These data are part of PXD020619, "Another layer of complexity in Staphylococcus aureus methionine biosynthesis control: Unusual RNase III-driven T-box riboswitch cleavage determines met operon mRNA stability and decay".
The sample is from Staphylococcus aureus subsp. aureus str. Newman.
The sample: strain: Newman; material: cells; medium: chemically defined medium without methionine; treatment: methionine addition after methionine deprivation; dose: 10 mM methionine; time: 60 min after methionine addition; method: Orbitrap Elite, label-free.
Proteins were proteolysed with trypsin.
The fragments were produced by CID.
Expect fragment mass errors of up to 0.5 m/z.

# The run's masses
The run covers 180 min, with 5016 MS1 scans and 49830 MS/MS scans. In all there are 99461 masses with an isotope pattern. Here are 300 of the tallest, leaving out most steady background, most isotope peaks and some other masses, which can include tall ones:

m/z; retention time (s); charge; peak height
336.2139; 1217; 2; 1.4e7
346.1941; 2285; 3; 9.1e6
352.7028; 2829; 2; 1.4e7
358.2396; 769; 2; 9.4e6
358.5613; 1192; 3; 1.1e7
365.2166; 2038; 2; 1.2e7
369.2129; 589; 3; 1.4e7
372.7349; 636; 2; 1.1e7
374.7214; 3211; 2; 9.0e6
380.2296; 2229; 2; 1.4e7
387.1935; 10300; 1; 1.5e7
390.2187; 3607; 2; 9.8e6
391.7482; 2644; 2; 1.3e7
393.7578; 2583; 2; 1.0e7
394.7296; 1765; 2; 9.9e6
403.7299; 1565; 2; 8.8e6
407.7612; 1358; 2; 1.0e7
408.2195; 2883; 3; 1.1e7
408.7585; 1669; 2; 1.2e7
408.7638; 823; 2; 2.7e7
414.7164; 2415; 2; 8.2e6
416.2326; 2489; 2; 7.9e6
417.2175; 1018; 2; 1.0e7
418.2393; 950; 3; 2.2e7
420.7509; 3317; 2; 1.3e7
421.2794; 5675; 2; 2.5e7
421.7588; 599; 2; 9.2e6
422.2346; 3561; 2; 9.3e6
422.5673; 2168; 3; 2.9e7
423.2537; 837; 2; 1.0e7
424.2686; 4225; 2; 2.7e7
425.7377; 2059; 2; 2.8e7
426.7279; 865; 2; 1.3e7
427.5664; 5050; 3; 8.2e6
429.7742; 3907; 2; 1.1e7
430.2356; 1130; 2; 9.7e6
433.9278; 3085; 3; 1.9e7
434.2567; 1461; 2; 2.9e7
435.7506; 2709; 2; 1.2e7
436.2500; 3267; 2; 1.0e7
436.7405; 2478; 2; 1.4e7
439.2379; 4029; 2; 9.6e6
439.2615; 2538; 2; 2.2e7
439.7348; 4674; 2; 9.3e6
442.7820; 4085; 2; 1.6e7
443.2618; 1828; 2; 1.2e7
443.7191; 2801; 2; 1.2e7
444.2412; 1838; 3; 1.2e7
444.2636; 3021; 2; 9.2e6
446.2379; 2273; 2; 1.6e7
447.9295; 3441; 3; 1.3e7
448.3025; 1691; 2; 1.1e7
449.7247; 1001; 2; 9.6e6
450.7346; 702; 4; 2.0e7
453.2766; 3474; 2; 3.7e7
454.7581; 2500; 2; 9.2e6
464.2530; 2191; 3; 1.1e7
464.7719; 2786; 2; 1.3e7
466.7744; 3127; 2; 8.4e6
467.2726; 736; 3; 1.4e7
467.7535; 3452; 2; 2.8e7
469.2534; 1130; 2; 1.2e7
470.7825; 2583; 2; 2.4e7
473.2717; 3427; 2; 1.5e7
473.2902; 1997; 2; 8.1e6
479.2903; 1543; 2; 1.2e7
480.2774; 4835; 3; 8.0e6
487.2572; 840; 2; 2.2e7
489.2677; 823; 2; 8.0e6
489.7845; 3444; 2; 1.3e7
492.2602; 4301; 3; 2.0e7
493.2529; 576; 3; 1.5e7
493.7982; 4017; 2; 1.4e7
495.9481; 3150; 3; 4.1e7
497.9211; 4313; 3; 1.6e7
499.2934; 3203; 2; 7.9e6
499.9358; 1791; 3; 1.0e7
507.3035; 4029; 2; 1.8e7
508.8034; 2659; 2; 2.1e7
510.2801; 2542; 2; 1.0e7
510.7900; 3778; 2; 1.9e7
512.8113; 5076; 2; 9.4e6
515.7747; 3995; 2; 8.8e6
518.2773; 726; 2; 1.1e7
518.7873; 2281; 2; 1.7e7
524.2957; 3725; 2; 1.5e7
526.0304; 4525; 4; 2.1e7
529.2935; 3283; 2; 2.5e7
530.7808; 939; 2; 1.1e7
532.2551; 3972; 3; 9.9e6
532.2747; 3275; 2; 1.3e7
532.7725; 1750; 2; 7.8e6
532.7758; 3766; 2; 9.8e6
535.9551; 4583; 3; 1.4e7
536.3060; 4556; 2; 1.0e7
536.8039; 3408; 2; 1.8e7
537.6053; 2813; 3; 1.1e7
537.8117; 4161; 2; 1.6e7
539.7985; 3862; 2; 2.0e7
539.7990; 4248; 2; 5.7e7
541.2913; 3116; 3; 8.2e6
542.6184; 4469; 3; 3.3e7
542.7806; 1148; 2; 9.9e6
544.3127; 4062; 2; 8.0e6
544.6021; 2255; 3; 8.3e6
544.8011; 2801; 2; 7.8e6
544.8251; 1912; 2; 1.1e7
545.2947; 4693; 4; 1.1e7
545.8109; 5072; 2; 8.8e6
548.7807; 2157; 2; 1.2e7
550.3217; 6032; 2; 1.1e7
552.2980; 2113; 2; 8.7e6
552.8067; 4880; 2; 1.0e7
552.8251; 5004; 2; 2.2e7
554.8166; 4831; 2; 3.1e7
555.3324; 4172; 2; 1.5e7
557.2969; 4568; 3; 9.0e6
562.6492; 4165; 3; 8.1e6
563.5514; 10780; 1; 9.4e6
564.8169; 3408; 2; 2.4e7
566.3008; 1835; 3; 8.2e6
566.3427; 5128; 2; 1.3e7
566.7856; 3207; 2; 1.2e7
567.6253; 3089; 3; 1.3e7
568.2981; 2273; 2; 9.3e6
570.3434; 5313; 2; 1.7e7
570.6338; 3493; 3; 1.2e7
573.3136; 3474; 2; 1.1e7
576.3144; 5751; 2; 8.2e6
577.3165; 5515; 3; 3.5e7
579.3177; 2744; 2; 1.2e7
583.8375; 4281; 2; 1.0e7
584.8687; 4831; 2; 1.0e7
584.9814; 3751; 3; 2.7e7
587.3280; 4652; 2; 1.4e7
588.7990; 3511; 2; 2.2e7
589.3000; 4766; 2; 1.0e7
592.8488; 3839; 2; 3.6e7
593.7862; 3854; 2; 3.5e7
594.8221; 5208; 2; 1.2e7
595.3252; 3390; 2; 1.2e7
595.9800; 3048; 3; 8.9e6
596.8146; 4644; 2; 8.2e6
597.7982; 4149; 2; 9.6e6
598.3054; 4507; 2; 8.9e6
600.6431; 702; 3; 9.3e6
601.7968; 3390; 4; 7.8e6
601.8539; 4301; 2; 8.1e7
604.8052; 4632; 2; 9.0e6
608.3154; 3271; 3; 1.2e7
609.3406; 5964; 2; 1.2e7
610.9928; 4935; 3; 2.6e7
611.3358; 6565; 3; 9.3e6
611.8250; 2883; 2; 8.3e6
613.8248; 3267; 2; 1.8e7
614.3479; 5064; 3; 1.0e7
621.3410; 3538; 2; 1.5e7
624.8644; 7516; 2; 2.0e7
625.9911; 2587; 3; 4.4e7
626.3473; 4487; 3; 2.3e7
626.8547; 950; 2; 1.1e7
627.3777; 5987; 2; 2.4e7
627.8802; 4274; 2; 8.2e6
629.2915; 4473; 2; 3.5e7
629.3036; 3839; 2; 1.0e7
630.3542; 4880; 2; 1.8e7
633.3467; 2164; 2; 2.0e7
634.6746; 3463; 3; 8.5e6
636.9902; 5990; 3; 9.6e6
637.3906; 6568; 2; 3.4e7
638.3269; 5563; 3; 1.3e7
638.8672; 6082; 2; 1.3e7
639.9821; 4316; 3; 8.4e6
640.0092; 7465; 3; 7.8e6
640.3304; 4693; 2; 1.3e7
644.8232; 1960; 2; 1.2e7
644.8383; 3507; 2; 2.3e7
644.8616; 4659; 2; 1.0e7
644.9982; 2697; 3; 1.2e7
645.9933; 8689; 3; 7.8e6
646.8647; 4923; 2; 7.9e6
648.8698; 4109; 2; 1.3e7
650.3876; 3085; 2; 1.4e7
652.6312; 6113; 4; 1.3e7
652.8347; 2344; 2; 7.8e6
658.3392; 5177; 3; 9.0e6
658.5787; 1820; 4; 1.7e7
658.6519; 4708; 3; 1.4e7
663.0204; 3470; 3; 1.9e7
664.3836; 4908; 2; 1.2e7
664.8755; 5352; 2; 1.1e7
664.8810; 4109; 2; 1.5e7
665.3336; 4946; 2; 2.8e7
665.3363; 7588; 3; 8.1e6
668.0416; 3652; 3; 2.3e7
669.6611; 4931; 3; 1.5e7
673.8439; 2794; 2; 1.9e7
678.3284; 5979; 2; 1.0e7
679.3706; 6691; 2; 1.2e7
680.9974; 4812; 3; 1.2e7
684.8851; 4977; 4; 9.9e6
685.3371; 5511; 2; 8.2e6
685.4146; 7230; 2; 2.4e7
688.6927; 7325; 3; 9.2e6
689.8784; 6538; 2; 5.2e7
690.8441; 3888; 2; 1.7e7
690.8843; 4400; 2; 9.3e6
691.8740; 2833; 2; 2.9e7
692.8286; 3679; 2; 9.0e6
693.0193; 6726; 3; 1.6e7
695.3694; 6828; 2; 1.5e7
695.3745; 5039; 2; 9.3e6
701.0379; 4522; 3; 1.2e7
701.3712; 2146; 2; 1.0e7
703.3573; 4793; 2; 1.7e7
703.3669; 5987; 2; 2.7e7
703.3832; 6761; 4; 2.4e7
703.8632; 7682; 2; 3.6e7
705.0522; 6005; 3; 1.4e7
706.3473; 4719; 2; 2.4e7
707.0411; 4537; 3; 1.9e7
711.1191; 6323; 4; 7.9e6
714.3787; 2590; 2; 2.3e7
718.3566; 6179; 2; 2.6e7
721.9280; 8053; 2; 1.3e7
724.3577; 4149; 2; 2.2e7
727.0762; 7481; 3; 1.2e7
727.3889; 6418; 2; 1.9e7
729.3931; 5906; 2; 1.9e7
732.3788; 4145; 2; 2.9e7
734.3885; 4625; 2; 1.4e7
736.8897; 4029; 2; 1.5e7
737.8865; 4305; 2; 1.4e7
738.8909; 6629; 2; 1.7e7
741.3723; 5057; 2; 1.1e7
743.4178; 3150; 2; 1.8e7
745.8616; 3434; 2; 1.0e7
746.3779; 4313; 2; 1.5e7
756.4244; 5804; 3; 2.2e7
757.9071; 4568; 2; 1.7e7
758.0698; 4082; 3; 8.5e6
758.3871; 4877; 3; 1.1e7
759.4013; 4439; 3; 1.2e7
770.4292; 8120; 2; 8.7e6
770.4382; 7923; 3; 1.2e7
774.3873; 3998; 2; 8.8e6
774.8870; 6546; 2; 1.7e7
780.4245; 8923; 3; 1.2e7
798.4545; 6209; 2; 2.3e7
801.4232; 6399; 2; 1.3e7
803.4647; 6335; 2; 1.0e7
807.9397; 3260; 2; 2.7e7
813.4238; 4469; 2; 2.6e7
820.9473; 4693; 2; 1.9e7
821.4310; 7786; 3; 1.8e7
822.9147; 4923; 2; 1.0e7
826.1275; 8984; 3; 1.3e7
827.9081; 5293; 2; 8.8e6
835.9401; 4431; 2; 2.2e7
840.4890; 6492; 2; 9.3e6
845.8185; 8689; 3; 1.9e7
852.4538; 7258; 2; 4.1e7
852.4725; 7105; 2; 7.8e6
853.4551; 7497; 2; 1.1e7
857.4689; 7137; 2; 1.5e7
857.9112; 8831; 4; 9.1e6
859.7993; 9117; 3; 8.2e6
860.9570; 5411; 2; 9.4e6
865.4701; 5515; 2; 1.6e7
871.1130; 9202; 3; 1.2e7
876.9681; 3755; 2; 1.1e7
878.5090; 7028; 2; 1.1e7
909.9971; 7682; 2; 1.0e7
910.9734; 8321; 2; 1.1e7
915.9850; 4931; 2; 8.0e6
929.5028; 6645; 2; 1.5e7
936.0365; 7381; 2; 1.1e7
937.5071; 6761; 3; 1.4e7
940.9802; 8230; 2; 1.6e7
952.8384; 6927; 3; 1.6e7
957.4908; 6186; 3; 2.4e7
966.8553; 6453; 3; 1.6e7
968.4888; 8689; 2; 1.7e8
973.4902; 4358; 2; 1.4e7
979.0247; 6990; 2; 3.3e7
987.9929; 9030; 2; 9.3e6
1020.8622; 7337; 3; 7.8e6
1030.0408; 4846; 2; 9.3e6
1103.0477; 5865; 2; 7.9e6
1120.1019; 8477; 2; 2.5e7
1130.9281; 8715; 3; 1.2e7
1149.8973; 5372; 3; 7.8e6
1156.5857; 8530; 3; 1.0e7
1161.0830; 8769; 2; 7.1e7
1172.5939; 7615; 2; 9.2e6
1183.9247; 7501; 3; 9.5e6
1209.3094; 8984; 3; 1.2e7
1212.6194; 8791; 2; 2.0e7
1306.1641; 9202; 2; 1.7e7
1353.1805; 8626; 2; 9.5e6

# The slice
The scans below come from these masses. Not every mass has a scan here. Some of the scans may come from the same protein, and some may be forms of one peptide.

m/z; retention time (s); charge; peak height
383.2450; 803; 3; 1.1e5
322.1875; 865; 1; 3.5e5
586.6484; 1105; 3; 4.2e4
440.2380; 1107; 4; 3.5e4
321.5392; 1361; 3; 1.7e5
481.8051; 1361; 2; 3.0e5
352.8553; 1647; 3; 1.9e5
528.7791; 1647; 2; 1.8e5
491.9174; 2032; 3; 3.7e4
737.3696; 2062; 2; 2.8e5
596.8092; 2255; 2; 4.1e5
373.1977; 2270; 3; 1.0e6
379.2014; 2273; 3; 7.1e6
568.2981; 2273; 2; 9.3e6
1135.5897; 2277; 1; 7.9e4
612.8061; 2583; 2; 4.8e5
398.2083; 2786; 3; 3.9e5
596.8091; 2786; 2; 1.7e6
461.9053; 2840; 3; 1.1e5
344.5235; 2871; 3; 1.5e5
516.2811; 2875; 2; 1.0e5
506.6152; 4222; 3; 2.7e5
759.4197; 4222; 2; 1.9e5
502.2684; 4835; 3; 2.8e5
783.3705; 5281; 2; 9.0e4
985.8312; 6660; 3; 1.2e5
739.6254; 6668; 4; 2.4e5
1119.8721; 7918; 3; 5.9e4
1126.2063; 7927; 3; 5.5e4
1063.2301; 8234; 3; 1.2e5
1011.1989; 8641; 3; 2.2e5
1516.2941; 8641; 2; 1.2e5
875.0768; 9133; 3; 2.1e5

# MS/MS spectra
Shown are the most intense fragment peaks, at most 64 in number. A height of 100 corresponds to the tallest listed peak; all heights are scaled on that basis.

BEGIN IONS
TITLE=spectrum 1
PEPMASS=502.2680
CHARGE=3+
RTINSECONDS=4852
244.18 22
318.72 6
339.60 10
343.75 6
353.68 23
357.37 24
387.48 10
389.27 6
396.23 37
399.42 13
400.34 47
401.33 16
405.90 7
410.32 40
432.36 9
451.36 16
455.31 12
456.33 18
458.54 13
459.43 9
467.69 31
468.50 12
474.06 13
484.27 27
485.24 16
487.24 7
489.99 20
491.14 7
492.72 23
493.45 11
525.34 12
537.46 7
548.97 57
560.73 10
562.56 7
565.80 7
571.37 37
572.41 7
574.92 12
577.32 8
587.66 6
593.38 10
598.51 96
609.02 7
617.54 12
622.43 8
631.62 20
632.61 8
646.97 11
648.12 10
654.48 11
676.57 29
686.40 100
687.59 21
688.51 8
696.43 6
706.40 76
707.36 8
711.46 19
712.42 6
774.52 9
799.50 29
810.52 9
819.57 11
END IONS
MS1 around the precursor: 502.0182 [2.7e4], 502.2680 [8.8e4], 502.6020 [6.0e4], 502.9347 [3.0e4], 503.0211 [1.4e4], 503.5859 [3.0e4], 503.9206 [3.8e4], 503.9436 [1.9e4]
Labelled peaks: 244.18 y2+ | 357.37 y3+ | 456.33 y4+ | 571.37 y5+ | 686.40 y6+ | 343.75 y6++ | 799.50 y7+ | 400.34 y7++ | 493.45 y9++ | 696.43 y12++ | 577.32 b5+ | 706.40 b6+ | 353.68 b6++ | 410.32 b7++ | 467.69 b8++ | 525.34 b9++ | 631.62 b11++ | 622.43 b11-H2O++ | 574.92 b10++ or y10++ | 572.41 y5+ iso1 | 687.59 y6+ iso1 | 707.36 b6+ iso1
Candidate peptides:
1. LKDYGELDDVLPK 0.99
Source protein: Teichoic acids export ATP-binding protein TagH (tagH, Q9LC44)

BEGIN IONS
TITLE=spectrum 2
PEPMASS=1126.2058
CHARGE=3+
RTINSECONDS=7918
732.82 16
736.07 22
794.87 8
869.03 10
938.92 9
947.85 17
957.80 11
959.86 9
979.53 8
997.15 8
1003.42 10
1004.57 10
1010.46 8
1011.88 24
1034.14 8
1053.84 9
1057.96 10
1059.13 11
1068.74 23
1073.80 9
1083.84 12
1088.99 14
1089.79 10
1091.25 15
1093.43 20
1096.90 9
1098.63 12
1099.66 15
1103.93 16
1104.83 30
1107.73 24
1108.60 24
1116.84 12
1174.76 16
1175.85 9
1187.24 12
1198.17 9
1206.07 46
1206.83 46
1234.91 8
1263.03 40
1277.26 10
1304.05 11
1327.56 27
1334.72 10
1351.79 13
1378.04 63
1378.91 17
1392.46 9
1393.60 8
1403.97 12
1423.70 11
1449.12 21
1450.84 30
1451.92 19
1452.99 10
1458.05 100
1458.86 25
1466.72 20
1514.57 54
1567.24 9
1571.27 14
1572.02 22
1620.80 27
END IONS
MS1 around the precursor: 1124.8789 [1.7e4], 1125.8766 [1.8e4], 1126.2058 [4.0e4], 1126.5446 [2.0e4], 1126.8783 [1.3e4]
Labelled peaks: 1351.79 y11+ | 1011.88 y17++ | 1068.74 y18++ | 1206.07 y20++ | 1263.03 y21++ | 1327.56 y22++ | 1378.04 y23++ | 1458.05 y24++ | 1514.57 y25++ | 1571.27 y26++
Candidate peptides:
1. M[Oxidation]SNLC[Carbamidomethyl]TEIFQLQETSIINDYGIEDEIKR via the M+1 peak 0.35
2. M[Oxidation]SNLC[Carbamidomethyl]TEIFQ[Deamidated]LQETSIINDYGIEDEIKR 0.35
3. M[Oxidation]SN[Deamidated]LC[Carbamidomethyl]TEIFQLQETSIINDYGIEDEIKR 0.10
4. M[Oxidation]SNLC[Carbamidomethyl]TEIFQLQ[Deamidated]ETSIINDYGIEDEIKR 0.05
Source protein: Ribonucleoside-diphosphate reductase (nrdE, A0A0H3KF30)

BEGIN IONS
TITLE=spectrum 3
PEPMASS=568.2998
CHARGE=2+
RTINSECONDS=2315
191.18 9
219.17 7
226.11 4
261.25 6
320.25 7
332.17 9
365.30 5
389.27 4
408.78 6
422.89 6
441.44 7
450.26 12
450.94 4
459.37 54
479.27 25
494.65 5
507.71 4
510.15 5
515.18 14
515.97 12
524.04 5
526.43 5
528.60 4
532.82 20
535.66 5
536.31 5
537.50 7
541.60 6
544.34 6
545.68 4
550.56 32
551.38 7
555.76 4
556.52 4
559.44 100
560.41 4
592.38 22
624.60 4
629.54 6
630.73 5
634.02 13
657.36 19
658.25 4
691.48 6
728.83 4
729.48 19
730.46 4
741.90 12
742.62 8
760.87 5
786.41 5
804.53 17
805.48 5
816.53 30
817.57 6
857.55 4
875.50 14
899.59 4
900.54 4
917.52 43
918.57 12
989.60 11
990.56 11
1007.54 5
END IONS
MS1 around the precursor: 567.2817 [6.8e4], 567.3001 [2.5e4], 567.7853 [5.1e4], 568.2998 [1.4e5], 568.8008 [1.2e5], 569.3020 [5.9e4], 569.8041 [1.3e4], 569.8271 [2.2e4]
Labelled peaks: 261.25 y2+ | 332.17 y3+ | 479.27 y4+ | 592.38 y5+ | 729.48 y6+ | 365.30 y6++ | 816.53 y7+ | 408.78 y7++ | 917.52 y8+ | 459.37 y8++ | 532.82 y9++ | 219.17 b2+ | 320.25 b3+ | 544.34 b5+ | 657.36 b6+ | 804.53 b7+ | 875.50 b8+ | 989.60 b9+ | 899.59 y8-H2O+ | 450.26 y8-H2O++ | 389.27 b4-H2O+ | 786.41 b7-H2O+ | 857.55 b8-H2O+ | 191.18 a2+ | 559.44 precursor-H2O++ | 658.25 b6+ iso1 | 730.46 y6+ iso1 | 805.48 b7+ iso1 | 817.57 y7+ iso1 | 918.57 y8+ iso1
Candidate peptides:
1. AFTSHLFANK 0.99
Source protein: Large ribosomal subunit protein bL35 (rpmI, A6QHL3)

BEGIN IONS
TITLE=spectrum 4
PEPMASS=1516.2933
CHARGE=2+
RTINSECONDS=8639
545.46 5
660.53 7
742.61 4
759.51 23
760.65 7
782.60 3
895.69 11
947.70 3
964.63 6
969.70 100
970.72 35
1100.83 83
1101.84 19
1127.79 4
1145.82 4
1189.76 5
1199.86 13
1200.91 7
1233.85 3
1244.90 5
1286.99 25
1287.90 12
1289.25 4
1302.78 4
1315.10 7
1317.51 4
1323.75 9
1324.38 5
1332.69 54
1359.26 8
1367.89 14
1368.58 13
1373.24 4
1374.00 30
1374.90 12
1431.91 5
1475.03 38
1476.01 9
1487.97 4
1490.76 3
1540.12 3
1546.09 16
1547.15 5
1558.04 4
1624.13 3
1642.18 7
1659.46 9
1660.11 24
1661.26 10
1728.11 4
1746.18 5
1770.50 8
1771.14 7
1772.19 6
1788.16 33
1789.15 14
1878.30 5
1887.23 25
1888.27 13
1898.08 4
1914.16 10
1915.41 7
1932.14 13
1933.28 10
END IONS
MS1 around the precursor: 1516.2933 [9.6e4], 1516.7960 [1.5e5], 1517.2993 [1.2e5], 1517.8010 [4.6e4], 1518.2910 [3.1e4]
Labelled peaks: 545.46 y4+ | 660.53 y5+ | 759.51 y6+ | 969.70 y8+ | 1100.83 y9+ | 1199.86 y10+ | 1286.99 y11+ | 1374.00 y12+ | 1475.03 y13+ | 1546.09 y14+ | 1660.11 y15+ | 1788.16 y16+ | 1887.23 y17+ | 1367.89 y25++ | 782.60 b8+ | 895.69 b9+ | 1145.82 b11+ | 1244.90 b12+ | 1558.04 b15+ | 1746.18 b17+ | 1932.14 b19+ | 742.61 y6-NH3+ | 1771.14 y16-NH3+ | 1127.79 b11-H2O+ | 1540.12 b15-H2O+ | 1728.11 b17-H2O+ | 1914.16 b19-H2O+ | 760.65 y6+ iso1 | 970.72 y8+ iso1 | 1101.84 y9+ iso1 | 1200.91 y10+ iso1 | 1287.90 y11+ iso1 | 1374.90 y12+ iso1 | 1476.01 y13+ iso1 | 1547.15 y14+ iso1 | 1661.26 y15+ iso1 | 1772.19 y16-NH3+ iso1 | 1789.15 y16+ iso1 | 1888.27 y17+ iso1 | 1933.28 b19+ iso1
Candidate peptides:
1. LAIAPTQSISYVQNATSSVMPIVDQIER 0.99
Source protein: Ribonucleoside-diphosphate reductase (nrdE, A0A0H3KF30)

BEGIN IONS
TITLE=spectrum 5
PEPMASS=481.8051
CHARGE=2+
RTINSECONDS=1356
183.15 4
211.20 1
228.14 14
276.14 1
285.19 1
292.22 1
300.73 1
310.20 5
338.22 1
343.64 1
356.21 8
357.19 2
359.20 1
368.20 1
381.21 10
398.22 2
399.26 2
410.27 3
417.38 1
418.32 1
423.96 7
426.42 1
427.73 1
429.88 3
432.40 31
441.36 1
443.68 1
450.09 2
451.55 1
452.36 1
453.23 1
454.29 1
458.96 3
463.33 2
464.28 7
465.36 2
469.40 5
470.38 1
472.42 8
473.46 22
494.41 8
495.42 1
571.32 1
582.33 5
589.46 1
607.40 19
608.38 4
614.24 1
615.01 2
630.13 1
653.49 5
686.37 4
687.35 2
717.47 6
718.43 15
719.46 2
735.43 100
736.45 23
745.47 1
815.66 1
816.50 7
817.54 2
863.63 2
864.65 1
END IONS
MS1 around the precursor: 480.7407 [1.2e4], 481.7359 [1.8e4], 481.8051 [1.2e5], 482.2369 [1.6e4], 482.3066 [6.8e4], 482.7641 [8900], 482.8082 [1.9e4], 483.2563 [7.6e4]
Labelled peaks: 310.20 y2+ | 381.21 y3+ | 494.41 y4+ | 607.40 y5+ | 735.43 y6+ | 863.63 y7+ | 432.40 y7++ | 228.14 b2+ | 356.21 b3+ | 469.40 b4+ | 582.33 b5+ | 653.49 b6+ | 816.50 b7+ | 717.47 y6-H2O+ | 718.43 y6-NH3+ | 357.19 b3+ iso1 | 470.38 b4+ iso1 | 495.42 y4+ iso1 | 608.38 y5+ iso1 | 719.46 y6-NH3+ iso1 | 736.45 y6+ iso1 | 817.54 b7+ iso1 | 864.65 y7+ iso1
Candidate peptides:
1. VKQLLAYK 0.99
Source protein: Large ribosomal subunit protein bL35 (rpmI, A6QHL3)

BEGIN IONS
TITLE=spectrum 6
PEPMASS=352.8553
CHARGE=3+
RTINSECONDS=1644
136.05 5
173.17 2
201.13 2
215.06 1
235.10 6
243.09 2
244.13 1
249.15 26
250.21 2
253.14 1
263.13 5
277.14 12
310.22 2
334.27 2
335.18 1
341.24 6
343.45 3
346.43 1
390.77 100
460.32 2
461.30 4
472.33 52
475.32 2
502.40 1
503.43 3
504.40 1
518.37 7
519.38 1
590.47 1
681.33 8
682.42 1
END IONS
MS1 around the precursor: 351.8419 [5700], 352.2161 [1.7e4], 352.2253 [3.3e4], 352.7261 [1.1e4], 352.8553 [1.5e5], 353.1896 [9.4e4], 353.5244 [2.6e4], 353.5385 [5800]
Labelled peaks: 310.22 y2+ | 518.37 y4+ | 681.33 y5+ | 341.24 y5++ | 390.77 y6++ | 472.33 y7++ | 277.14 b2+ | 249.15 a2+ | 136.05 imm Y | 519.38 y4+ iso1 | 682.42 y5+ iso1
Candidate peptides:
1. LYVYAHYK 0.99
Source protein: Ribonucleoside-diphosphate reductase (nrdE, A0A0H3KF30)

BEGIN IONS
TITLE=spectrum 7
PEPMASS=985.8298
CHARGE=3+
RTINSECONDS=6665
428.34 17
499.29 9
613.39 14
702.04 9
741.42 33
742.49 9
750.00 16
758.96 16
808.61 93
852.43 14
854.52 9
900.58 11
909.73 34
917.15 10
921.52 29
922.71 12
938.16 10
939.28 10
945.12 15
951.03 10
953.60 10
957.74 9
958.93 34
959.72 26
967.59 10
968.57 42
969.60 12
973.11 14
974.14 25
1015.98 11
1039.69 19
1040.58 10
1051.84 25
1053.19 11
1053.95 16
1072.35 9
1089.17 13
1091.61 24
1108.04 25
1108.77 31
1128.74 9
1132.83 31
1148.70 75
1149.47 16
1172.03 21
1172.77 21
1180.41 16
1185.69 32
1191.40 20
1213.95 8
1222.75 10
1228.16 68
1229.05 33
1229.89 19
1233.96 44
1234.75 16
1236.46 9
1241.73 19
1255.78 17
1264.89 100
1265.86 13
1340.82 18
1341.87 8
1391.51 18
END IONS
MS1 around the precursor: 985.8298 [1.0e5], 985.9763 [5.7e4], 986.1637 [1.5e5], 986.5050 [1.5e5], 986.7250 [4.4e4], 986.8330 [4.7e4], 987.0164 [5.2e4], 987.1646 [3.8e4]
Labelled peaks: 428.34 y4+ | 499.29 y5+ | 613.39 y6+ | 741.42 y7+ | 854.52 y8+ | 968.57 y9+ | 1039.69 y10+ | 1340.82 y13+ | 758.96 b14++ | 808.61 b15++ | 909.73 b17++ | 958.93 b18++ | 1051.84 b20++ | 1172.03 b22++ | 1264.89 b24++ | 1391.51 b27++ | 750.00 b14-H2O++ | 900.58 b17-H2O++ | 1255.78 b24-H2O++ | 1108.04 b21++ or y22++ | 969.60 y9+ iso1 | 1040.58 y10+ iso1
Candidate peptides:
1. FRDSVHSGMDALTVVSDVANIQNAPGVR 0.99
Source protein: Ribonucleoside-diphosphate reductase (nrdE, A0A0H3KF30)

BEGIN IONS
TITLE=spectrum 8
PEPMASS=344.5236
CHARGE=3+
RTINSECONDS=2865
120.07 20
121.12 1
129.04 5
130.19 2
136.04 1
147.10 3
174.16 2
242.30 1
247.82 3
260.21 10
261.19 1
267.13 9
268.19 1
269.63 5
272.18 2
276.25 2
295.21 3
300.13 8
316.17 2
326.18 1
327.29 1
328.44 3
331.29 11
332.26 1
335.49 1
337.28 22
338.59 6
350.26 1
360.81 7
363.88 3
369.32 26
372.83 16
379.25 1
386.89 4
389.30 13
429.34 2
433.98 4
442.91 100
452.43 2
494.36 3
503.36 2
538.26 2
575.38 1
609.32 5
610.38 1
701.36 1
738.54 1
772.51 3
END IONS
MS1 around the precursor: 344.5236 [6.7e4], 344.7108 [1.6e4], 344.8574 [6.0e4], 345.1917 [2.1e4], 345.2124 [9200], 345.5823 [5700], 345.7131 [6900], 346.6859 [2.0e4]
Labelled peaks: 147.10 y1+ | 260.21 y2+ | 331.29 y3+ | 494.36 y4+ | 247.82 y4++ | 609.32 y5+ | 369.32 y6++ | 442.91 y7++ | 295.21 b2+ | 538.26 b4+ | 269.63 b4++ | 701.36 b5+ | 772.51 b6+ | 386.89 b6++ | 267.13 a2+ | 338.59 precursor-H2O+++ | 120.07 imm F | 610.38 y5+ iso1
Candidate peptides:
1. FFKDYALK 0.99
Source protein: Ribonucleoside-diphosphate reductase (nrdE, A0A0H3KF30)

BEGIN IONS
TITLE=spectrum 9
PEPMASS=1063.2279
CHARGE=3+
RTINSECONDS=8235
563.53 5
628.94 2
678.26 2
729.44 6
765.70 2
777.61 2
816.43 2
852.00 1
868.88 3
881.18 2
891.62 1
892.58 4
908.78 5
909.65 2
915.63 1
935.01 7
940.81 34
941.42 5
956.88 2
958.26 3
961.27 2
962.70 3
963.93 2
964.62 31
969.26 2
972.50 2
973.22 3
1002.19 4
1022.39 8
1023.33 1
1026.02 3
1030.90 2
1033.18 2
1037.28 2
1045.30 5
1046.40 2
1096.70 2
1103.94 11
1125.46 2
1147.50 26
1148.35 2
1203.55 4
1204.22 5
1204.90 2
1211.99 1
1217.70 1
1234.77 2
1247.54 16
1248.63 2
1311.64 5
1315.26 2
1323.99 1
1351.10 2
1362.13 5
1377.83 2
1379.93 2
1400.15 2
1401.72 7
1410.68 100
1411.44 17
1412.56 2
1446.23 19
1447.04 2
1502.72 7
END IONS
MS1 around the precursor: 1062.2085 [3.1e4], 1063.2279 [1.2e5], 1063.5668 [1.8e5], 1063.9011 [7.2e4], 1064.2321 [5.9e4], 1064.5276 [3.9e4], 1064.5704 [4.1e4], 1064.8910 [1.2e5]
Labelled peaks: 816.43 y6+ | 563.53 y9++ | 972.50 y17++ | 1022.39 y18++ | 1103.94 y19++ | 1147.50 y20++ | 1203.55 y21++ | 1247.54 y22++ | 1410.68 y25++ | 940.81 y25+++ | 1446.23 y26++ | 964.62 b10-H2O+ or y26+++
Candidate peptides:
1. LAIAPTQSISYVQNATSSVMPIVDQIERR 0.99
Source protein: Ribonucleoside-diphosphate reductase (nrdE, A0A0H3KF30)

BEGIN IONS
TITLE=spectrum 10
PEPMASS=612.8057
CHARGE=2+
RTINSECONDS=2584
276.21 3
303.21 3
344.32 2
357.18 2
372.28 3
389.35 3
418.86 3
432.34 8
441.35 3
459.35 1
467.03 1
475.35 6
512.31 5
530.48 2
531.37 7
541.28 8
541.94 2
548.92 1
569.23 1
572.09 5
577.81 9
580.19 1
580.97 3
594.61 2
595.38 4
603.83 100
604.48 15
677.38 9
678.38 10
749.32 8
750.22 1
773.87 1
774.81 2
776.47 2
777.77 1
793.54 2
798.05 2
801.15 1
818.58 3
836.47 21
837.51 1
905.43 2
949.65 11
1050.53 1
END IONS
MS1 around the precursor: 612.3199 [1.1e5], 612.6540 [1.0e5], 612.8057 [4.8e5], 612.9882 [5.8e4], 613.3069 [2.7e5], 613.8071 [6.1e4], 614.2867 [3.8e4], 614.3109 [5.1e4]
Labelled peaks: 303.21 y2+ | 432.34 y3+ | 531.37 y4+ | 678.38 y5+ | 749.32 y6+ | 836.47 y7+ | 418.86 y7++ | 949.65 y8+ | 475.35 y8++ | 276.21 b2+ | 389.35 b3+ | 1050.53 b9+ | 818.58 y7-H2O+ | 372.28 b3-NH3+ | 677.38 b6-NH3+ | 776.47 b7-NH3+ | 905.43 b8-NH3+ | 603.83 precursor-H2O++ | 750.22 y6+ iso1 | 837.51 y7+ iso1
Candidate peptides:
1. QFISAM[Oxidation]VEQR 0.99
Source protein: Ribonucleoside-diphosphate reductase (nrdE, A0A0H3KF30)

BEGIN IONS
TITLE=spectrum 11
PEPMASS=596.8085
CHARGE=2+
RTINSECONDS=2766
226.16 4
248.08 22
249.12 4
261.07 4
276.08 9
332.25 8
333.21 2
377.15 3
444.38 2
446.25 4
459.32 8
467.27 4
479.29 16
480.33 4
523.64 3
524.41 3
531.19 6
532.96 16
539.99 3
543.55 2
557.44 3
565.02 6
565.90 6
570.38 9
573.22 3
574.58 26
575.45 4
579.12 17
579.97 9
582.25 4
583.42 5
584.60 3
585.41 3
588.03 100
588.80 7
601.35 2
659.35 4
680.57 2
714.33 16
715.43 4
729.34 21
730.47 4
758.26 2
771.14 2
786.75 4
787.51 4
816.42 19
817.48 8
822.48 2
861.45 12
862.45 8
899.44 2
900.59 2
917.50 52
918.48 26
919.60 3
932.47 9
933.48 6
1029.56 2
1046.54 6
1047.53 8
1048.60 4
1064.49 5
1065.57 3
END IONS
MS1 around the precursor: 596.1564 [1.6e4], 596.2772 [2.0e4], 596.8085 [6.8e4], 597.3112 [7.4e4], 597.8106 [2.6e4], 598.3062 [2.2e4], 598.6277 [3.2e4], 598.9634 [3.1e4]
Relative to scan 3, the neutral mass is about 57.02 Da heavier. Shared peaks include that scan's y2+, y3+, y4+, y6+, y7+, y8+, y8++ and y9++. Moved by the same mass: scan 3's b2+ to 276.08, b3+ to 377.15, b5+ to 601.35, b6+ to 714.33, b7+ to 861.45.
Labelled peaks: 261.07 y2+ | 332.25 y3+ | 479.29 y4+ | 729.34 y6+ | 816.42 y7+ | 917.50 y8+ | 459.32 y8++ | 1064.49 y9+ | 532.96 y9++ | 276.08 b2+ | 377.15 b3+ | 601.35 b5+ | 714.33 b6+ | 861.45 b7+ | 932.47 b8+ | 899.44 y8-H2O+ | 1047.53 y9-NH3+ | 446.25 b4-H2O+ | 1029.56 b9-NH3+ | 248.08 a2+ | 588.03 precursor-H2O++ | 480.33 y4+ iso1 | 715.43 b6+ iso1 | 730.47 y6+ iso1 | 817.48 y7+ iso1 | 862.45 b7+ iso1 | 918.48 y8+ iso1 | 933.48 b8+ iso1 | 1048.60 y9-NH3+ iso1 | 1065.57 y9+ iso1
Candidate peptides:
1. [Carbamidomethyl]-AFTSHLFANK 0.85
Source protein: Large ribosomal subunit protein bL35 (rpmI, A6QHL3)

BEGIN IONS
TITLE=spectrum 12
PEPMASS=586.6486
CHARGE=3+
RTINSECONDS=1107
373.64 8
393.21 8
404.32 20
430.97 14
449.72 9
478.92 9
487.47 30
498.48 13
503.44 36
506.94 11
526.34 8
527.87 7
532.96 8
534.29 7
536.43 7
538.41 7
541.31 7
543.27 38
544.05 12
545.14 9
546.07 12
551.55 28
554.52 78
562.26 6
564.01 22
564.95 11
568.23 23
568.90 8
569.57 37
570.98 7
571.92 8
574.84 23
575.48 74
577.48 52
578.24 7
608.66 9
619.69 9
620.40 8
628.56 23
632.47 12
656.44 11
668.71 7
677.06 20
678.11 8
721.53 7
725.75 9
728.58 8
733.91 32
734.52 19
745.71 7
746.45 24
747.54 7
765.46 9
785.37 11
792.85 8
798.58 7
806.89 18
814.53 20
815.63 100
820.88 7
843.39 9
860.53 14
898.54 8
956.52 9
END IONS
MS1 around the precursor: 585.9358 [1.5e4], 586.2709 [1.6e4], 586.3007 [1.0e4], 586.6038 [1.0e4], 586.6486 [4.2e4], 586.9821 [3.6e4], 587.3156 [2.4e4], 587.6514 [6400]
Labelled peaks: 404.32 y3+ | 503.44 y4+ | 632.47 y5+ | 746.45 y6+ | 860.53 y7+ | 430.97 y7++ | 487.47 y8++ | 608.66 y10++ | 677.06 y11++ | 733.91 y12++ | 815.63 y13++ | 543.27 b4+ | 656.44 b5+ | 785.37 b6+ | 393.21 b6++ | 898.54 b7+ | 449.72 b7++ | 506.94 b8++ | 564.01 b9++ | 628.56 b10++ | 728.58 b12++ | 956.52 y8-NH3+ | 526.34 b4-NH3+ | 747.54 y6+ iso1
Candidate peptides:
1. KYNHIELNNEVTKR 0.99
Source protein: Ribonucleoside-diphosphate reductase (nrdE, A0A0H3KF30)

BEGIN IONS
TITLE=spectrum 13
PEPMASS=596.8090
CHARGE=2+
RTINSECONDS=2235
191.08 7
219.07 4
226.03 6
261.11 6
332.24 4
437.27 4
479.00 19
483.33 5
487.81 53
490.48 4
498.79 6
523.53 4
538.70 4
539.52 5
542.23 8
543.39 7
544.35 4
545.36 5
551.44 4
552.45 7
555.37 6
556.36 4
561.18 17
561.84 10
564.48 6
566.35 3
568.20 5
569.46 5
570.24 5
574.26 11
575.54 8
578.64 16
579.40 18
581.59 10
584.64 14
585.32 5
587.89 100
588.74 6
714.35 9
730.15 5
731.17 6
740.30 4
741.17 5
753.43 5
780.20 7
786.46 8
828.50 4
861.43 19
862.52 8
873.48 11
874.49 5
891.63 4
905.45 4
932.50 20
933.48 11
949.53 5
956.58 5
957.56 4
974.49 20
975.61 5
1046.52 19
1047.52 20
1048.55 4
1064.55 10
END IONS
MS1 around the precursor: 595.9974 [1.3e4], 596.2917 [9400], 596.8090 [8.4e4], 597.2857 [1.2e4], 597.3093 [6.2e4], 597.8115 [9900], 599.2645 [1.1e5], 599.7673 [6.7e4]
The same precursor as scan 11, but 9 min earlier. A modification may sit on another residue here, which would move the fragments between the two sites. Shared peaks include scan 11's b6+, b7+, b8+, y2+ and y3+.
Labelled peaks: 261.11 y2+ | 332.24 y3+ | 786.46 y6+ | 873.48 y7+ | 437.27 y7++ | 974.49 y8+ | 487.81 y8++ | 561.18 y9++ | 219.07 b2+ | 714.35 b6+ | 861.43 b7+ | 932.50 b8+ | 1046.52 b9+ | 956.58 y8-H2O+ | 479.00 y8-H2O++ | 191.08 a2+ | 587.89 precursor-H2O++ | 862.52 b7+ iso1 | 874.49 y7+ iso1 | 933.48 b8+ iso1 | 975.61 y8+ iso1
Candidate peptides:
1. AFTSH[Carbamidomethyl]LFANK 0.70
Source protein: Large ribosomal subunit protein bL35 (rpmI, A6QHL3), if the peptide is right

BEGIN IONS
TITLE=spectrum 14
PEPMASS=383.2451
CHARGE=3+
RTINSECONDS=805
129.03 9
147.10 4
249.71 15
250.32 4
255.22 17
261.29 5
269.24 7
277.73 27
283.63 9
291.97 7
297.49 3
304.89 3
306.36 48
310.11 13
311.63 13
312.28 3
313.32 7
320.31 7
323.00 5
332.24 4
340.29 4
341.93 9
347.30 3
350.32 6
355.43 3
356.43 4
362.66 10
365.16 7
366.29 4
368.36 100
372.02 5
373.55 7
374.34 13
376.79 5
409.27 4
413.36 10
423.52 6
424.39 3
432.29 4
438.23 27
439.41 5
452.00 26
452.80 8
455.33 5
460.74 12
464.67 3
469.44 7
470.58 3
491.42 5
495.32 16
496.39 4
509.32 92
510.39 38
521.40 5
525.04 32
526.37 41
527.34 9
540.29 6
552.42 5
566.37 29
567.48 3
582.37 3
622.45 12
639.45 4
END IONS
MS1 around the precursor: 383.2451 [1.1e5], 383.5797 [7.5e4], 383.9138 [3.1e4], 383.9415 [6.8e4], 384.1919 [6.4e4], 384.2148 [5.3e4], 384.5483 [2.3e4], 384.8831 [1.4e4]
Labelled peaks: 147.10 y1+ | 438.23 y3+ | 509.32 y4+ | 622.45 y5+ | 368.36 y6++ | 432.29 y7++ | 413.36 b3+ | 526.37 b4+ | 639.45 b5+ | 129.03 a1+ or y1-H2O+ | 439.41 y3+ iso1 | 510.39 y4+ iso1 | 527.34 b4+ iso1
Candidate peptides:
1. [Carbamidomethyl]-VKQLLAYKK 0.70
Source protein: Large ribosomal subunit protein bL35 (rpmI, A6QHL3), if the peptide is right

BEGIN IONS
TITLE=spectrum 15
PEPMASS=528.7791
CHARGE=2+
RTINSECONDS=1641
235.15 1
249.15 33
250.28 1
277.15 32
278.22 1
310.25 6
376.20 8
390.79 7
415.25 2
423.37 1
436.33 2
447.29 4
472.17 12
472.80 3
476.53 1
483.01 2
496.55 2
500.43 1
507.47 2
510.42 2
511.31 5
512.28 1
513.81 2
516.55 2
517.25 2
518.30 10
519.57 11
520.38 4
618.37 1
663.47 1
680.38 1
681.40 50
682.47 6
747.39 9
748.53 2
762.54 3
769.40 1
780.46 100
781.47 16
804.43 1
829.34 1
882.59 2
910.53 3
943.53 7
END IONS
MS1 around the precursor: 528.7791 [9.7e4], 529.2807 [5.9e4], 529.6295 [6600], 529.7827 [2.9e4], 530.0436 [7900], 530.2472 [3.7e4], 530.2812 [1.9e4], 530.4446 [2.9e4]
Same neutral mass as scan 6, at another charge and at about the same time. Shared peaks include scan 6's b2+, y2+, y4+, y5+, y6++ and y7++.
Labelled peaks: 310.25 y2+ | 447.29 y3+ | 518.30 y4+ | 681.40 y5+ | 780.46 y6+ | 390.79 y6++ | 943.53 y7+ | 472.17 y7++ | 277.15 b2+ | 376.20 b3+ | 747.39 b6+ | 910.53 b7+ | 762.54 y6-H2O+ | 249.15 a2+ | 511.31 a4+ | 519.57 precursor-H2O++ | 682.47 y5+ iso1 | 748.53 b6+ iso1 | 781.47 y6+ iso1
Candidate peptides:
1. LYVYAHYK 0.99
Source protein: Ribonucleoside-diphosphate reductase (nrdE, A0A0H3KF30)

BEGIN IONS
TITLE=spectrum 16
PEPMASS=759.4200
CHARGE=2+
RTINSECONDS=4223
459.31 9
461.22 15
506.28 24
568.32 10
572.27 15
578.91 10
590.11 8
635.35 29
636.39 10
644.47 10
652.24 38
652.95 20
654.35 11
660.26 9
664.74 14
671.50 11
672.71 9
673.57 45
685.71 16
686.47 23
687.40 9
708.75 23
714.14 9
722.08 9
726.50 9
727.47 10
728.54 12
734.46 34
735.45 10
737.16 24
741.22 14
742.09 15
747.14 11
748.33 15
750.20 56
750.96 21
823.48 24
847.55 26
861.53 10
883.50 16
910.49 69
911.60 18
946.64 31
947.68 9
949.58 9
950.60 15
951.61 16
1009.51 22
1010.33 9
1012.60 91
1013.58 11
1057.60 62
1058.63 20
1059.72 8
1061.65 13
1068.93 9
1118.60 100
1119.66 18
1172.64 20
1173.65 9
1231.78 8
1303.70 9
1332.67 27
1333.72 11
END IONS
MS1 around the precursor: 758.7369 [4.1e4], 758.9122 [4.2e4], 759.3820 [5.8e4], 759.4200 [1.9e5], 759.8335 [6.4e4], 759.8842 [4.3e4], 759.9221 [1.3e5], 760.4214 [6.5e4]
Labelled peaks: 459.31 y4+ | 572.27 y5+ | 686.47 y6+ | 823.48 y7+ | 910.49 y8+ | 1009.51 y9+ | 578.91 y10++ | 1303.70 y11+ | 652.24 y11++ | 946.64 b8+ | 590.11 b5-H2O+ | 750.20 precursor-H2O++ | 687.40 y6+ iso1 | 911.60 y8+ iso1 | 947.68 b8+ iso1 | 1010.33 y9+ iso1
Candidate peptides:
1. TIFFVSHNLGQVR 0.90
Source protein: Teichoic acids export ATP-binding protein TagH (tagH, Q9LC44)

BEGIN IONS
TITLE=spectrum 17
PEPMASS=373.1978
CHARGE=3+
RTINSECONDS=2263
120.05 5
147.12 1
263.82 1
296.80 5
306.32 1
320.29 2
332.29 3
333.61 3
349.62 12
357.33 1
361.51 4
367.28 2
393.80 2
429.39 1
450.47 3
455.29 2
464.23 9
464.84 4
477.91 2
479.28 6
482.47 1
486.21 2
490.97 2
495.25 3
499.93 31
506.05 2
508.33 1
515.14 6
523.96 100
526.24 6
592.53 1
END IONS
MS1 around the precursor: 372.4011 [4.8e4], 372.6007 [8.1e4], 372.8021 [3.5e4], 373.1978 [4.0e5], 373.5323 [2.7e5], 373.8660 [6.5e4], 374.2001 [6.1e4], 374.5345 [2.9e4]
Labelled peaks: 332.29 y3+ | 479.28 y4+ | 296.80 y5++ | 450.47 y8++ | 523.96 y9++ | 349.62 y9+++ | 526.24 b5+ | 320.29 b6++ | 393.80 b7++ | 120.05 imm F
Candidate peptides:
1. AFT[Dehydrated]SHLFANK 0.45
2. AFTS[Dehydrated]HLFANK 0.45
Source protein: Large ribosomal subunit protein bL35 (rpmI, A6QHL3)

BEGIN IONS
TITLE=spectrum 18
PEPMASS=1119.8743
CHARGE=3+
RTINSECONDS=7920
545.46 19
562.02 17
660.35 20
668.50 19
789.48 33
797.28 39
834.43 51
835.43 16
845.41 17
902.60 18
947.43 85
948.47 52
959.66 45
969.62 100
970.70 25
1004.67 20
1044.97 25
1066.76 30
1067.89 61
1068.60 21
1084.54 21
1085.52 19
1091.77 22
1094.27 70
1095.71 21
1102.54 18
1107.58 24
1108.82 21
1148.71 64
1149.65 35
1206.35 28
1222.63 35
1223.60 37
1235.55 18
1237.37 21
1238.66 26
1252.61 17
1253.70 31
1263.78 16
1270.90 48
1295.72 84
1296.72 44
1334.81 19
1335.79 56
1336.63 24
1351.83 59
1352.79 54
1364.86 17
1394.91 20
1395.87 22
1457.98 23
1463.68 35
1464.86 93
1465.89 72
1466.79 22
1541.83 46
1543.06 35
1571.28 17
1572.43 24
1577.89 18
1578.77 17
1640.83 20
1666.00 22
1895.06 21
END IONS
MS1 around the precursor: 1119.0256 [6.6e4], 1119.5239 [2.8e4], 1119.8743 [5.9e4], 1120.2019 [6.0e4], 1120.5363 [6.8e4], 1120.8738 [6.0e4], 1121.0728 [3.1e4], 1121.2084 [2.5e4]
Labelled peaks: 545.46 y4+ | 660.35 y5+ | 789.48 y6+ | 902.60 y7+ | 959.66 y8+ | 562.02 y9++ | 1351.83 y11+ | 1464.86 y12+ | 1577.89 y13+ | 1895.06 y16+ | 1068.60 y18++ | 1206.35 y20++ | 1457.98 y24++ | 1571.28 y26++ | 834.43 b7+ | 1222.63 b10+ | 1335.79 b11+ | 668.50 b11++ | 1463.68 b12+ | 1334.81 y11-NH3+ | 947.43 b8+ or b16++ | 835.43 b7+ iso1 | 1336.63 b11+ iso1 | 1352.79 y11+ iso1 | 1465.89 y12+ iso1 | 1578.77 y13+ iso1
Candidate peptides:
1. M[Oxidation]S[Dehydrated]NLC[Carbamidomethyl]TEIFQLQETSIINDYGIEDEIKR 0.55
2. M[Oxidation]SNLC[Carbamidomethyl]TE[Dehydrated]IFQLQETSIINDYGIEDEIKR 0.15
3. M[Oxidation]SNLC[Carbamidomethyl]T[Dehydrated]EIFQLQETSIINDYGIEDEIKR 0.15
Source protein: Ribonucleoside-diphosphate reductase (nrdE, A0A0H3KF30)

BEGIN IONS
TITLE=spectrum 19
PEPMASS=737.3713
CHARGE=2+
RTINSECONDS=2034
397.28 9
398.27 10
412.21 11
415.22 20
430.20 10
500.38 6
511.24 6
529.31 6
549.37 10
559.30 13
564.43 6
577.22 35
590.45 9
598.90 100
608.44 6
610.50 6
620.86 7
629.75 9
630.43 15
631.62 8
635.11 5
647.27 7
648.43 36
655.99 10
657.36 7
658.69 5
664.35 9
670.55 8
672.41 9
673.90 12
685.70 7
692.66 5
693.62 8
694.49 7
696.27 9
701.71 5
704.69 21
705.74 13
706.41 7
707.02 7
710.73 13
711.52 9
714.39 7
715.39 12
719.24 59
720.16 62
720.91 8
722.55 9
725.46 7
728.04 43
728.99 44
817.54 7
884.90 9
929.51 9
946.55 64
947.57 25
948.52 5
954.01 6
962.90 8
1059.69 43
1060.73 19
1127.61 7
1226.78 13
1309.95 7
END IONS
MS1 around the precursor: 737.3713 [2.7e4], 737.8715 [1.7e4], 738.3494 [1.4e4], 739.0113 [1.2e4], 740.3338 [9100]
Labelled peaks: 590.45 y5+ | 704.69 y6+ | 817.54 y7+ | 946.55 y8+ | 1059.69 y9+ | 598.90 y10++ | 415.22 b3+ | 657.36 b5+ | 1127.61 b9+ | 1226.78 b10+ | 929.51 y8-NH3+ | 397.28 b3-H2O+ | 398.27 b3-NH3+ | 511.24 b4-NH3+ | 500.38 a4+ | 728.04 precursor-H2O++ | 947.57 y8+ iso1 | 1060.73 y9+ iso1
Candidate peptides:
1. YNHIELNNEVTK 0.99
Source protein: Ribonucleoside-diphosphate reductase (nrdE, A0A0H3KF30)

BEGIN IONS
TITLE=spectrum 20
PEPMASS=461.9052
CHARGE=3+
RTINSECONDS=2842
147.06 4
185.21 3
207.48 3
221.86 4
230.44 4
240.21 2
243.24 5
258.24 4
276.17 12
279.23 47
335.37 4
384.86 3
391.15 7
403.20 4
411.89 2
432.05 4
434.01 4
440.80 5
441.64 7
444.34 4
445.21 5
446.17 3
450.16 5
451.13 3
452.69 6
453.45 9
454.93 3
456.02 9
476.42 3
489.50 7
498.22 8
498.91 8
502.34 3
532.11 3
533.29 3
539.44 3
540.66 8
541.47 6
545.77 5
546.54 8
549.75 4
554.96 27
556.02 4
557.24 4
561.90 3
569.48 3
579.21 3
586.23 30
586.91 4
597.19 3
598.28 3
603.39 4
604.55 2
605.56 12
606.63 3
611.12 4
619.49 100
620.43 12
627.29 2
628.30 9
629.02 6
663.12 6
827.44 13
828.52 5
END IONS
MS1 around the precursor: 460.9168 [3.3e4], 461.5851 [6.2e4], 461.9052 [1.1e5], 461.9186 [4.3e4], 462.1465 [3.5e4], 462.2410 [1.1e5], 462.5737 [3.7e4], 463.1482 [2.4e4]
Labelled peaks: 147.06 y1+ | 276.17 y2+ | 476.42 y4+ | 827.44 y7+ | 279.23 b4++ | 554.96 b9++ | 619.49 b10++ | 456.02 precursor-H2O+++ | 828.52 y7+ iso1
Candidate peptides:
1. RREDGFFSLEK 0.99
Source protein: Ribonucleoside-diphosphate reductase (nrdE, A0A0H3KF30)

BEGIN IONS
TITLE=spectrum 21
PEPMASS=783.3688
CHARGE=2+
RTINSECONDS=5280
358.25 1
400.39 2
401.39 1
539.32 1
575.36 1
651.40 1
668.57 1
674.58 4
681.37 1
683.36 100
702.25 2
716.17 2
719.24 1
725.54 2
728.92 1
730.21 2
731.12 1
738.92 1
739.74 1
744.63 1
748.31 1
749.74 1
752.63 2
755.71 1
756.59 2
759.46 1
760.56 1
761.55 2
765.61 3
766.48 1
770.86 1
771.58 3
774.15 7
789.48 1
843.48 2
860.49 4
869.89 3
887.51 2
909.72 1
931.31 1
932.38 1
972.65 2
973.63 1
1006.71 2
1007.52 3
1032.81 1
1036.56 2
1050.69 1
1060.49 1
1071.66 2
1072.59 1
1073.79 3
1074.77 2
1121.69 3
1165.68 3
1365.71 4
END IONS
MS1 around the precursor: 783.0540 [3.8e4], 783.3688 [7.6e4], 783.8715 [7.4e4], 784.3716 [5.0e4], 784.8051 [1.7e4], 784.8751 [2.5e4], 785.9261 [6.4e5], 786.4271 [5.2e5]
Labelled peaks: 860.49 y8+ | 1007.52 y9+ | 1121.69 y10+ | 1365.71 y12+ | 683.36 y12++ | 843.48 y8-NH3+ | 674.58 y12-H2O++
Candidate peptides:
1. SIPFNFASYM[Oxidation]SASK 0.99
Source protein: Ribonucleoside-diphosphate reductase (nrdE, A0A0H3KF30)

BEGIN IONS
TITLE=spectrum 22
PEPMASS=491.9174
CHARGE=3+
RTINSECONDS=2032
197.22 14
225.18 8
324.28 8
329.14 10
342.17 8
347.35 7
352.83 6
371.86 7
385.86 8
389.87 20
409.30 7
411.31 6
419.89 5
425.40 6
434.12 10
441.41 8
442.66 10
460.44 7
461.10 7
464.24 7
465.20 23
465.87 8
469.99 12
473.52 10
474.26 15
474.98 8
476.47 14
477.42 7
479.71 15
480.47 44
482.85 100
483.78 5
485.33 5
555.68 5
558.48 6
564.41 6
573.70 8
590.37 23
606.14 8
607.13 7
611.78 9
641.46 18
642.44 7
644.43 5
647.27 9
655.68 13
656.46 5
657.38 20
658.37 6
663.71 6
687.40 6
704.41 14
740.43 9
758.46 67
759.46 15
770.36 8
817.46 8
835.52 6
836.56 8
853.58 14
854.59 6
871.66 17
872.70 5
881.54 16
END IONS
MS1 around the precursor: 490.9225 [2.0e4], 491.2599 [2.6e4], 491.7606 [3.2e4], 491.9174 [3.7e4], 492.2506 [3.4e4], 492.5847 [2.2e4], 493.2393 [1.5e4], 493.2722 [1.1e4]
The same neutral mass as scan 19, at another charge and at about the same time. The peaks in common include that scan's b5+, y5+, y6+ and y7+.
Labelled peaks: 347.35 y3+ | 476.47 y4+ | 590.37 y5+ | 704.41 y6+ | 352.83 y6++ | 817.46 y7+ | 409.30 y7++ | 657.38 b5+ | 770.36 b6+ | 385.86 b6++ | 442.66 b7++ | 564.41 b9++ | 329.14 b5++ or y3-H2O+ | 658.37 b5+ iso1
Candidate peptides:
1. YNHIELNNEVTK 0.99
Source protein: Ribonucleoside-diphosphate reductase (nrdE, A0A0H3KF30)

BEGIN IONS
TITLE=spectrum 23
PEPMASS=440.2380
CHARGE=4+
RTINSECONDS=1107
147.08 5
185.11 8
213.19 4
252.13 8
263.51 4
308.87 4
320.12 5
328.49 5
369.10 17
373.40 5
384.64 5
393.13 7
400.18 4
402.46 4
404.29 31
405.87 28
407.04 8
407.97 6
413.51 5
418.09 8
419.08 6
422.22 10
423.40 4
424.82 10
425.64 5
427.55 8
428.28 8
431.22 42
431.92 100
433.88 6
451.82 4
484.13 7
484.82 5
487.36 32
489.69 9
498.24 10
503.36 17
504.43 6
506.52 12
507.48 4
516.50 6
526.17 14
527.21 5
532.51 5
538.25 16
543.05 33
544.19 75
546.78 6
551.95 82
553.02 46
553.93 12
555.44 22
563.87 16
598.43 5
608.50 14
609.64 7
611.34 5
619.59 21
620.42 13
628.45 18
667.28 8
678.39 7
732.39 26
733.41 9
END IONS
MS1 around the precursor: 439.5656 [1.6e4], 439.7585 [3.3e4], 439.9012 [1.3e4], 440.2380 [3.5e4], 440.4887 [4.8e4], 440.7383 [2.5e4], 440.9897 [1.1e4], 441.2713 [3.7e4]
The same neutral mass as scan 12, in a different charge state and at about the same time. Recurring here: scan 12's b8++, b9++, b10++, y3+, y4+, y7++, y8++ and y10++.
Labelled peaks: 404.29 y3+ | 503.36 y4+ | 431.22 y7++ | 487.36 y8++ | 551.95 y9++ | 608.50 y10++ | 489.69 y12+++ | 544.19 y13+++ | 543.05 b4+ | 506.52 b8++ | 563.87 b9++ | 628.45 b10++ | 526.17 b4-NH3+ | 405.87 y10+++ or b3+ | 504.43 y4+ iso1 | 527.21 b4-NH3+ iso1
Candidate peptides:
1. KYNHIELNNEVTKR 0.99
Source protein: Ribonucleoside-diphosphate reductase (nrdE, A0A0H3KF30)

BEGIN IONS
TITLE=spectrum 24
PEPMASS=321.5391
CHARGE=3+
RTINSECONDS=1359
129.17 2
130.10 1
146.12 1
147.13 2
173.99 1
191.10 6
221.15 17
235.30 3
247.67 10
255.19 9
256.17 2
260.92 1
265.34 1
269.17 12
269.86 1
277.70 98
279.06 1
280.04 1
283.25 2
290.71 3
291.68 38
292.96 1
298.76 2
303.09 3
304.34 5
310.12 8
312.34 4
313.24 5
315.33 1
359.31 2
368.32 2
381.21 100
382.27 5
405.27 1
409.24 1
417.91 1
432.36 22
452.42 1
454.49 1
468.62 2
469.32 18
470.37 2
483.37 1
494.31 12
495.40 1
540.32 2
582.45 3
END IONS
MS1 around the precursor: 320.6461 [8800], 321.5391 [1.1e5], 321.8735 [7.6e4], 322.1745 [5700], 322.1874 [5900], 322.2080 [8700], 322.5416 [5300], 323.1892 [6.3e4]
The same neutral mass as scan 5, at another charge and at about the same time. Recurring here: that scan's b4+, b5+, y2+, y3+, y4+ and y7++.
Labelled peaks: 310.12 y2+ | 381.21 y3+ | 191.10 y3++ | 494.31 y4+ | 247.67 y4++ | 304.34 y5++ | 368.32 y6++ | 432.36 y7++ | 469.32 b4+ | 235.30 b4++ | 582.45 b5+ | 291.68 b5++ | 382.27 y3+ iso1 | 470.37 b4+ iso1 | 495.40 y4+ iso1
Candidate peptides:
1. VKQLLAYK 0.99
Source protein: Large ribosomal subunit protein bL35 (rpmI, A6QHL3)

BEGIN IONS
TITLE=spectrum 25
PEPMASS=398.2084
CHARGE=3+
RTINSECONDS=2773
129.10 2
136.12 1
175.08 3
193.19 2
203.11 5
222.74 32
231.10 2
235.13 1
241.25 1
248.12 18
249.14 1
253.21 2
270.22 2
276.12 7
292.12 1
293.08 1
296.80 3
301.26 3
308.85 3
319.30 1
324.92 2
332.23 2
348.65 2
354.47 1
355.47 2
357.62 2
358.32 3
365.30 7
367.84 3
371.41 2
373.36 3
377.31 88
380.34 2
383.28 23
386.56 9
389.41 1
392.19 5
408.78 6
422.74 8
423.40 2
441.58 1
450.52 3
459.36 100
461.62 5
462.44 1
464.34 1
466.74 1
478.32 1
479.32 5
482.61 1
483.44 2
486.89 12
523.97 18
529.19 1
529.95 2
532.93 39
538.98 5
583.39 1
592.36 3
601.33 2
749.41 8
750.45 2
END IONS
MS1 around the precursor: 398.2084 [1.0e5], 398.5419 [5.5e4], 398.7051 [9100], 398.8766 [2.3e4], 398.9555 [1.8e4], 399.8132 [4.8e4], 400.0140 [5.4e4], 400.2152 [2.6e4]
The same neutral mass as scan 11, in a different charge state and at about the same time. Recurring here: scan 11's b2+, b3+, y3+, y4+, y8++ and y9++.
Labelled peaks: 332.23 y3+ | 479.32 y4+ | 592.36 y5+ | 296.80 y5++ | 365.30 y6++ | 408.78 y7++ | 459.36 y8++ | 532.93 y9++ | 276.12 b2+ | 377.31 b3+ | 301.26 b5++ | 357.62 b6++ | 248.12 a2+ | 523.97 b9++ or y9-H2O++
Candidate peptides:
1. [Carbamidomethyl]-AFTSHLFANK 0.85
Source protein: Large ribosomal subunit protein bL35 (rpmI, A6QHL3)

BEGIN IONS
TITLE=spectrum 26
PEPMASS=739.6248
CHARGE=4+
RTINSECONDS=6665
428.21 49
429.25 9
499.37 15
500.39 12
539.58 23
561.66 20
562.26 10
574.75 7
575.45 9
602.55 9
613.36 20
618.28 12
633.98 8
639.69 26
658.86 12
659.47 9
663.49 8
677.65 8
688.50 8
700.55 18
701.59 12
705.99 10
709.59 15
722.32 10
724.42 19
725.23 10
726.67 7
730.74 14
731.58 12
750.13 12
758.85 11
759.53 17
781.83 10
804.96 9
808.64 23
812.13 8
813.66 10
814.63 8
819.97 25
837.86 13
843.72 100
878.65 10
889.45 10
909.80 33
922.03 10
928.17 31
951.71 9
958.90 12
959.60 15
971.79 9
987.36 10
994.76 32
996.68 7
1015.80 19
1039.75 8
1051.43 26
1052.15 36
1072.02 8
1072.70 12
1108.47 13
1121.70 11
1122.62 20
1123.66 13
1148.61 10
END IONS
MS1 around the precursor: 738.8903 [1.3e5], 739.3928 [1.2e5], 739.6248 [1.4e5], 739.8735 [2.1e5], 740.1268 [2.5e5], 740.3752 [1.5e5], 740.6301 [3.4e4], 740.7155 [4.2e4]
The same neutral mass as scan 7, at another charge and at about the same time. Shared peaks include scan 7's b15++, b17++, b18++, b20++, y4+, y5+, y6+ and y10+.
Labelled peaks: 428.21 y4+ | 499.37 y5+ | 613.36 y6+ | 1039.75 y10+ | 602.55 b11++ | 658.86 b12++ | 709.59 b13++ | 758.85 b14++ | 808.64 b15++ | 909.80 b17++ | 958.90 b18++ | 994.76 b19++ | 663.49 b19+++ | 1051.43 b20++ | 843.72 b24+++ | 928.17 b27+++ | 724.42 y7-NH3+ or b6-H2O+ | 429.25 y4+ iso1
Candidate peptides:
1. FRDSVHSGMDALTVVSDVANIQNAPGVR 0.99
Source protein: Ribonucleoside-diphosphate reductase (nrdE, A0A0H3KF30)

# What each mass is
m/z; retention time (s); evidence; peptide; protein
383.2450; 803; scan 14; [Carbamidomethyl]-VKQLLAYKK (uncertain); rpmI, if the peptide is right
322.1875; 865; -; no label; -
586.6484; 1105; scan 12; KYNHIELNNEVTKR; nrdE
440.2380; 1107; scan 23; KYNHIELNNEVTKR; nrdE
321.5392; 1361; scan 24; VKQLLAYK; rpmI
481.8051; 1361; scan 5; VKQLLAYK; rpmI
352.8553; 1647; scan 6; LYVYAHYK; nrdE
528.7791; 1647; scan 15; LYVYAHYK; nrdE
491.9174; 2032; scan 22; YNHIELNNEVTK; nrdE
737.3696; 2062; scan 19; YNHIELNNEVTK; nrdE
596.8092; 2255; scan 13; AFTSH[Carbamidomethyl]LFANK (uncertain); rpmI, if the peptide is right
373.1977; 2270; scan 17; AFT[Dehydrated]SHLFANK (site uncertain); rpmI
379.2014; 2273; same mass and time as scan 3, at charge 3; AFTSHLFANK; rpmI
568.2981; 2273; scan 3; AFTSHLFANK; rpmI
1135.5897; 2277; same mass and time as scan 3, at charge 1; AFTSHLFANK; rpmI
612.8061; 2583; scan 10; QFISAM[Oxidation]VEQR; nrdE
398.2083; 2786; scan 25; [Carbamidomethyl]-AFTSHLFANK; rpmI
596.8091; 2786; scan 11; [Carbamidomethyl]-AFTSHLFANK; rpmI
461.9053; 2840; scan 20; RREDGFFSLEK; nrdE
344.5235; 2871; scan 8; FFKDYALK; nrdE
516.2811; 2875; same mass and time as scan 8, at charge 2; FFKDYALK; nrdE
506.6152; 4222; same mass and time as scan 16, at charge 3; TIFFVSHNLGQVR; tagH
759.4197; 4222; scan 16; TIFFVSHNLGQVR; tagH
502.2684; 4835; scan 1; LKDYGELDDVLPK; tagH
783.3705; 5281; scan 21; SIPFNFASYM[Oxidation]SASK; nrdE
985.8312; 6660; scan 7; FRDSVHSGMDALTVVSDVANIQNAPGVR; nrdE
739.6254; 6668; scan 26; FRDSVHSGMDALTVVSDVANIQNAPGVR; nrdE
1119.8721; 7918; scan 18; M[Oxidation]S[Dehydrated]NLC[Carbamidomethyl]TEIFQLQETSIINDYGIEDEIKR (site uncertain); nrdE
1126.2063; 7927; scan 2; M[Oxidation]SNLC[Carbamidomethyl]TEIFQLQETSIINDYGIEDEIKR via the M+1 peak (uncertain); nrdE
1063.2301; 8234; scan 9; LAIAPTQSISYVQNATSSVMPIVDQIERR; nrdE
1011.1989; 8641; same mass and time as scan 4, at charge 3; LAIAPTQSISYVQNATSSVMPIVDQIER; nrdE
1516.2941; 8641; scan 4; LAIAPTQSISYVQNATSSVMPIVDQIER; nrdE
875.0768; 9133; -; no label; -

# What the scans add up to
- Scans 1 and 16: 2 peptides of Teichoic acids export ATP-binding protein TagH (tagH, Q9LC44). These scans cover residues 195-207 and 221-233 of its 264 residues.
- Scans 2, 4, 6, 7, 8, 9, 10, 12, 15, 18, 19, 20, 21, 22, 23 and 26: 11 peptides of Ribonucleoside-diphosphate reductase (nrdE, A0A0H3KF30). These scans cover residues 25-48, 104-125, 157-166, 396-423, 443-470, 594-622 and 688-695 of its 718 residues.
- Scans 3, 5, 11, 17, 24 and 25: 2 peptides of Large ribosomal subunit protein bL35 (rpmI, A6QHL3). These scans cover residues 27-36 and 58-65 of its 66 residues. Scans 13 and 14 may belong here too.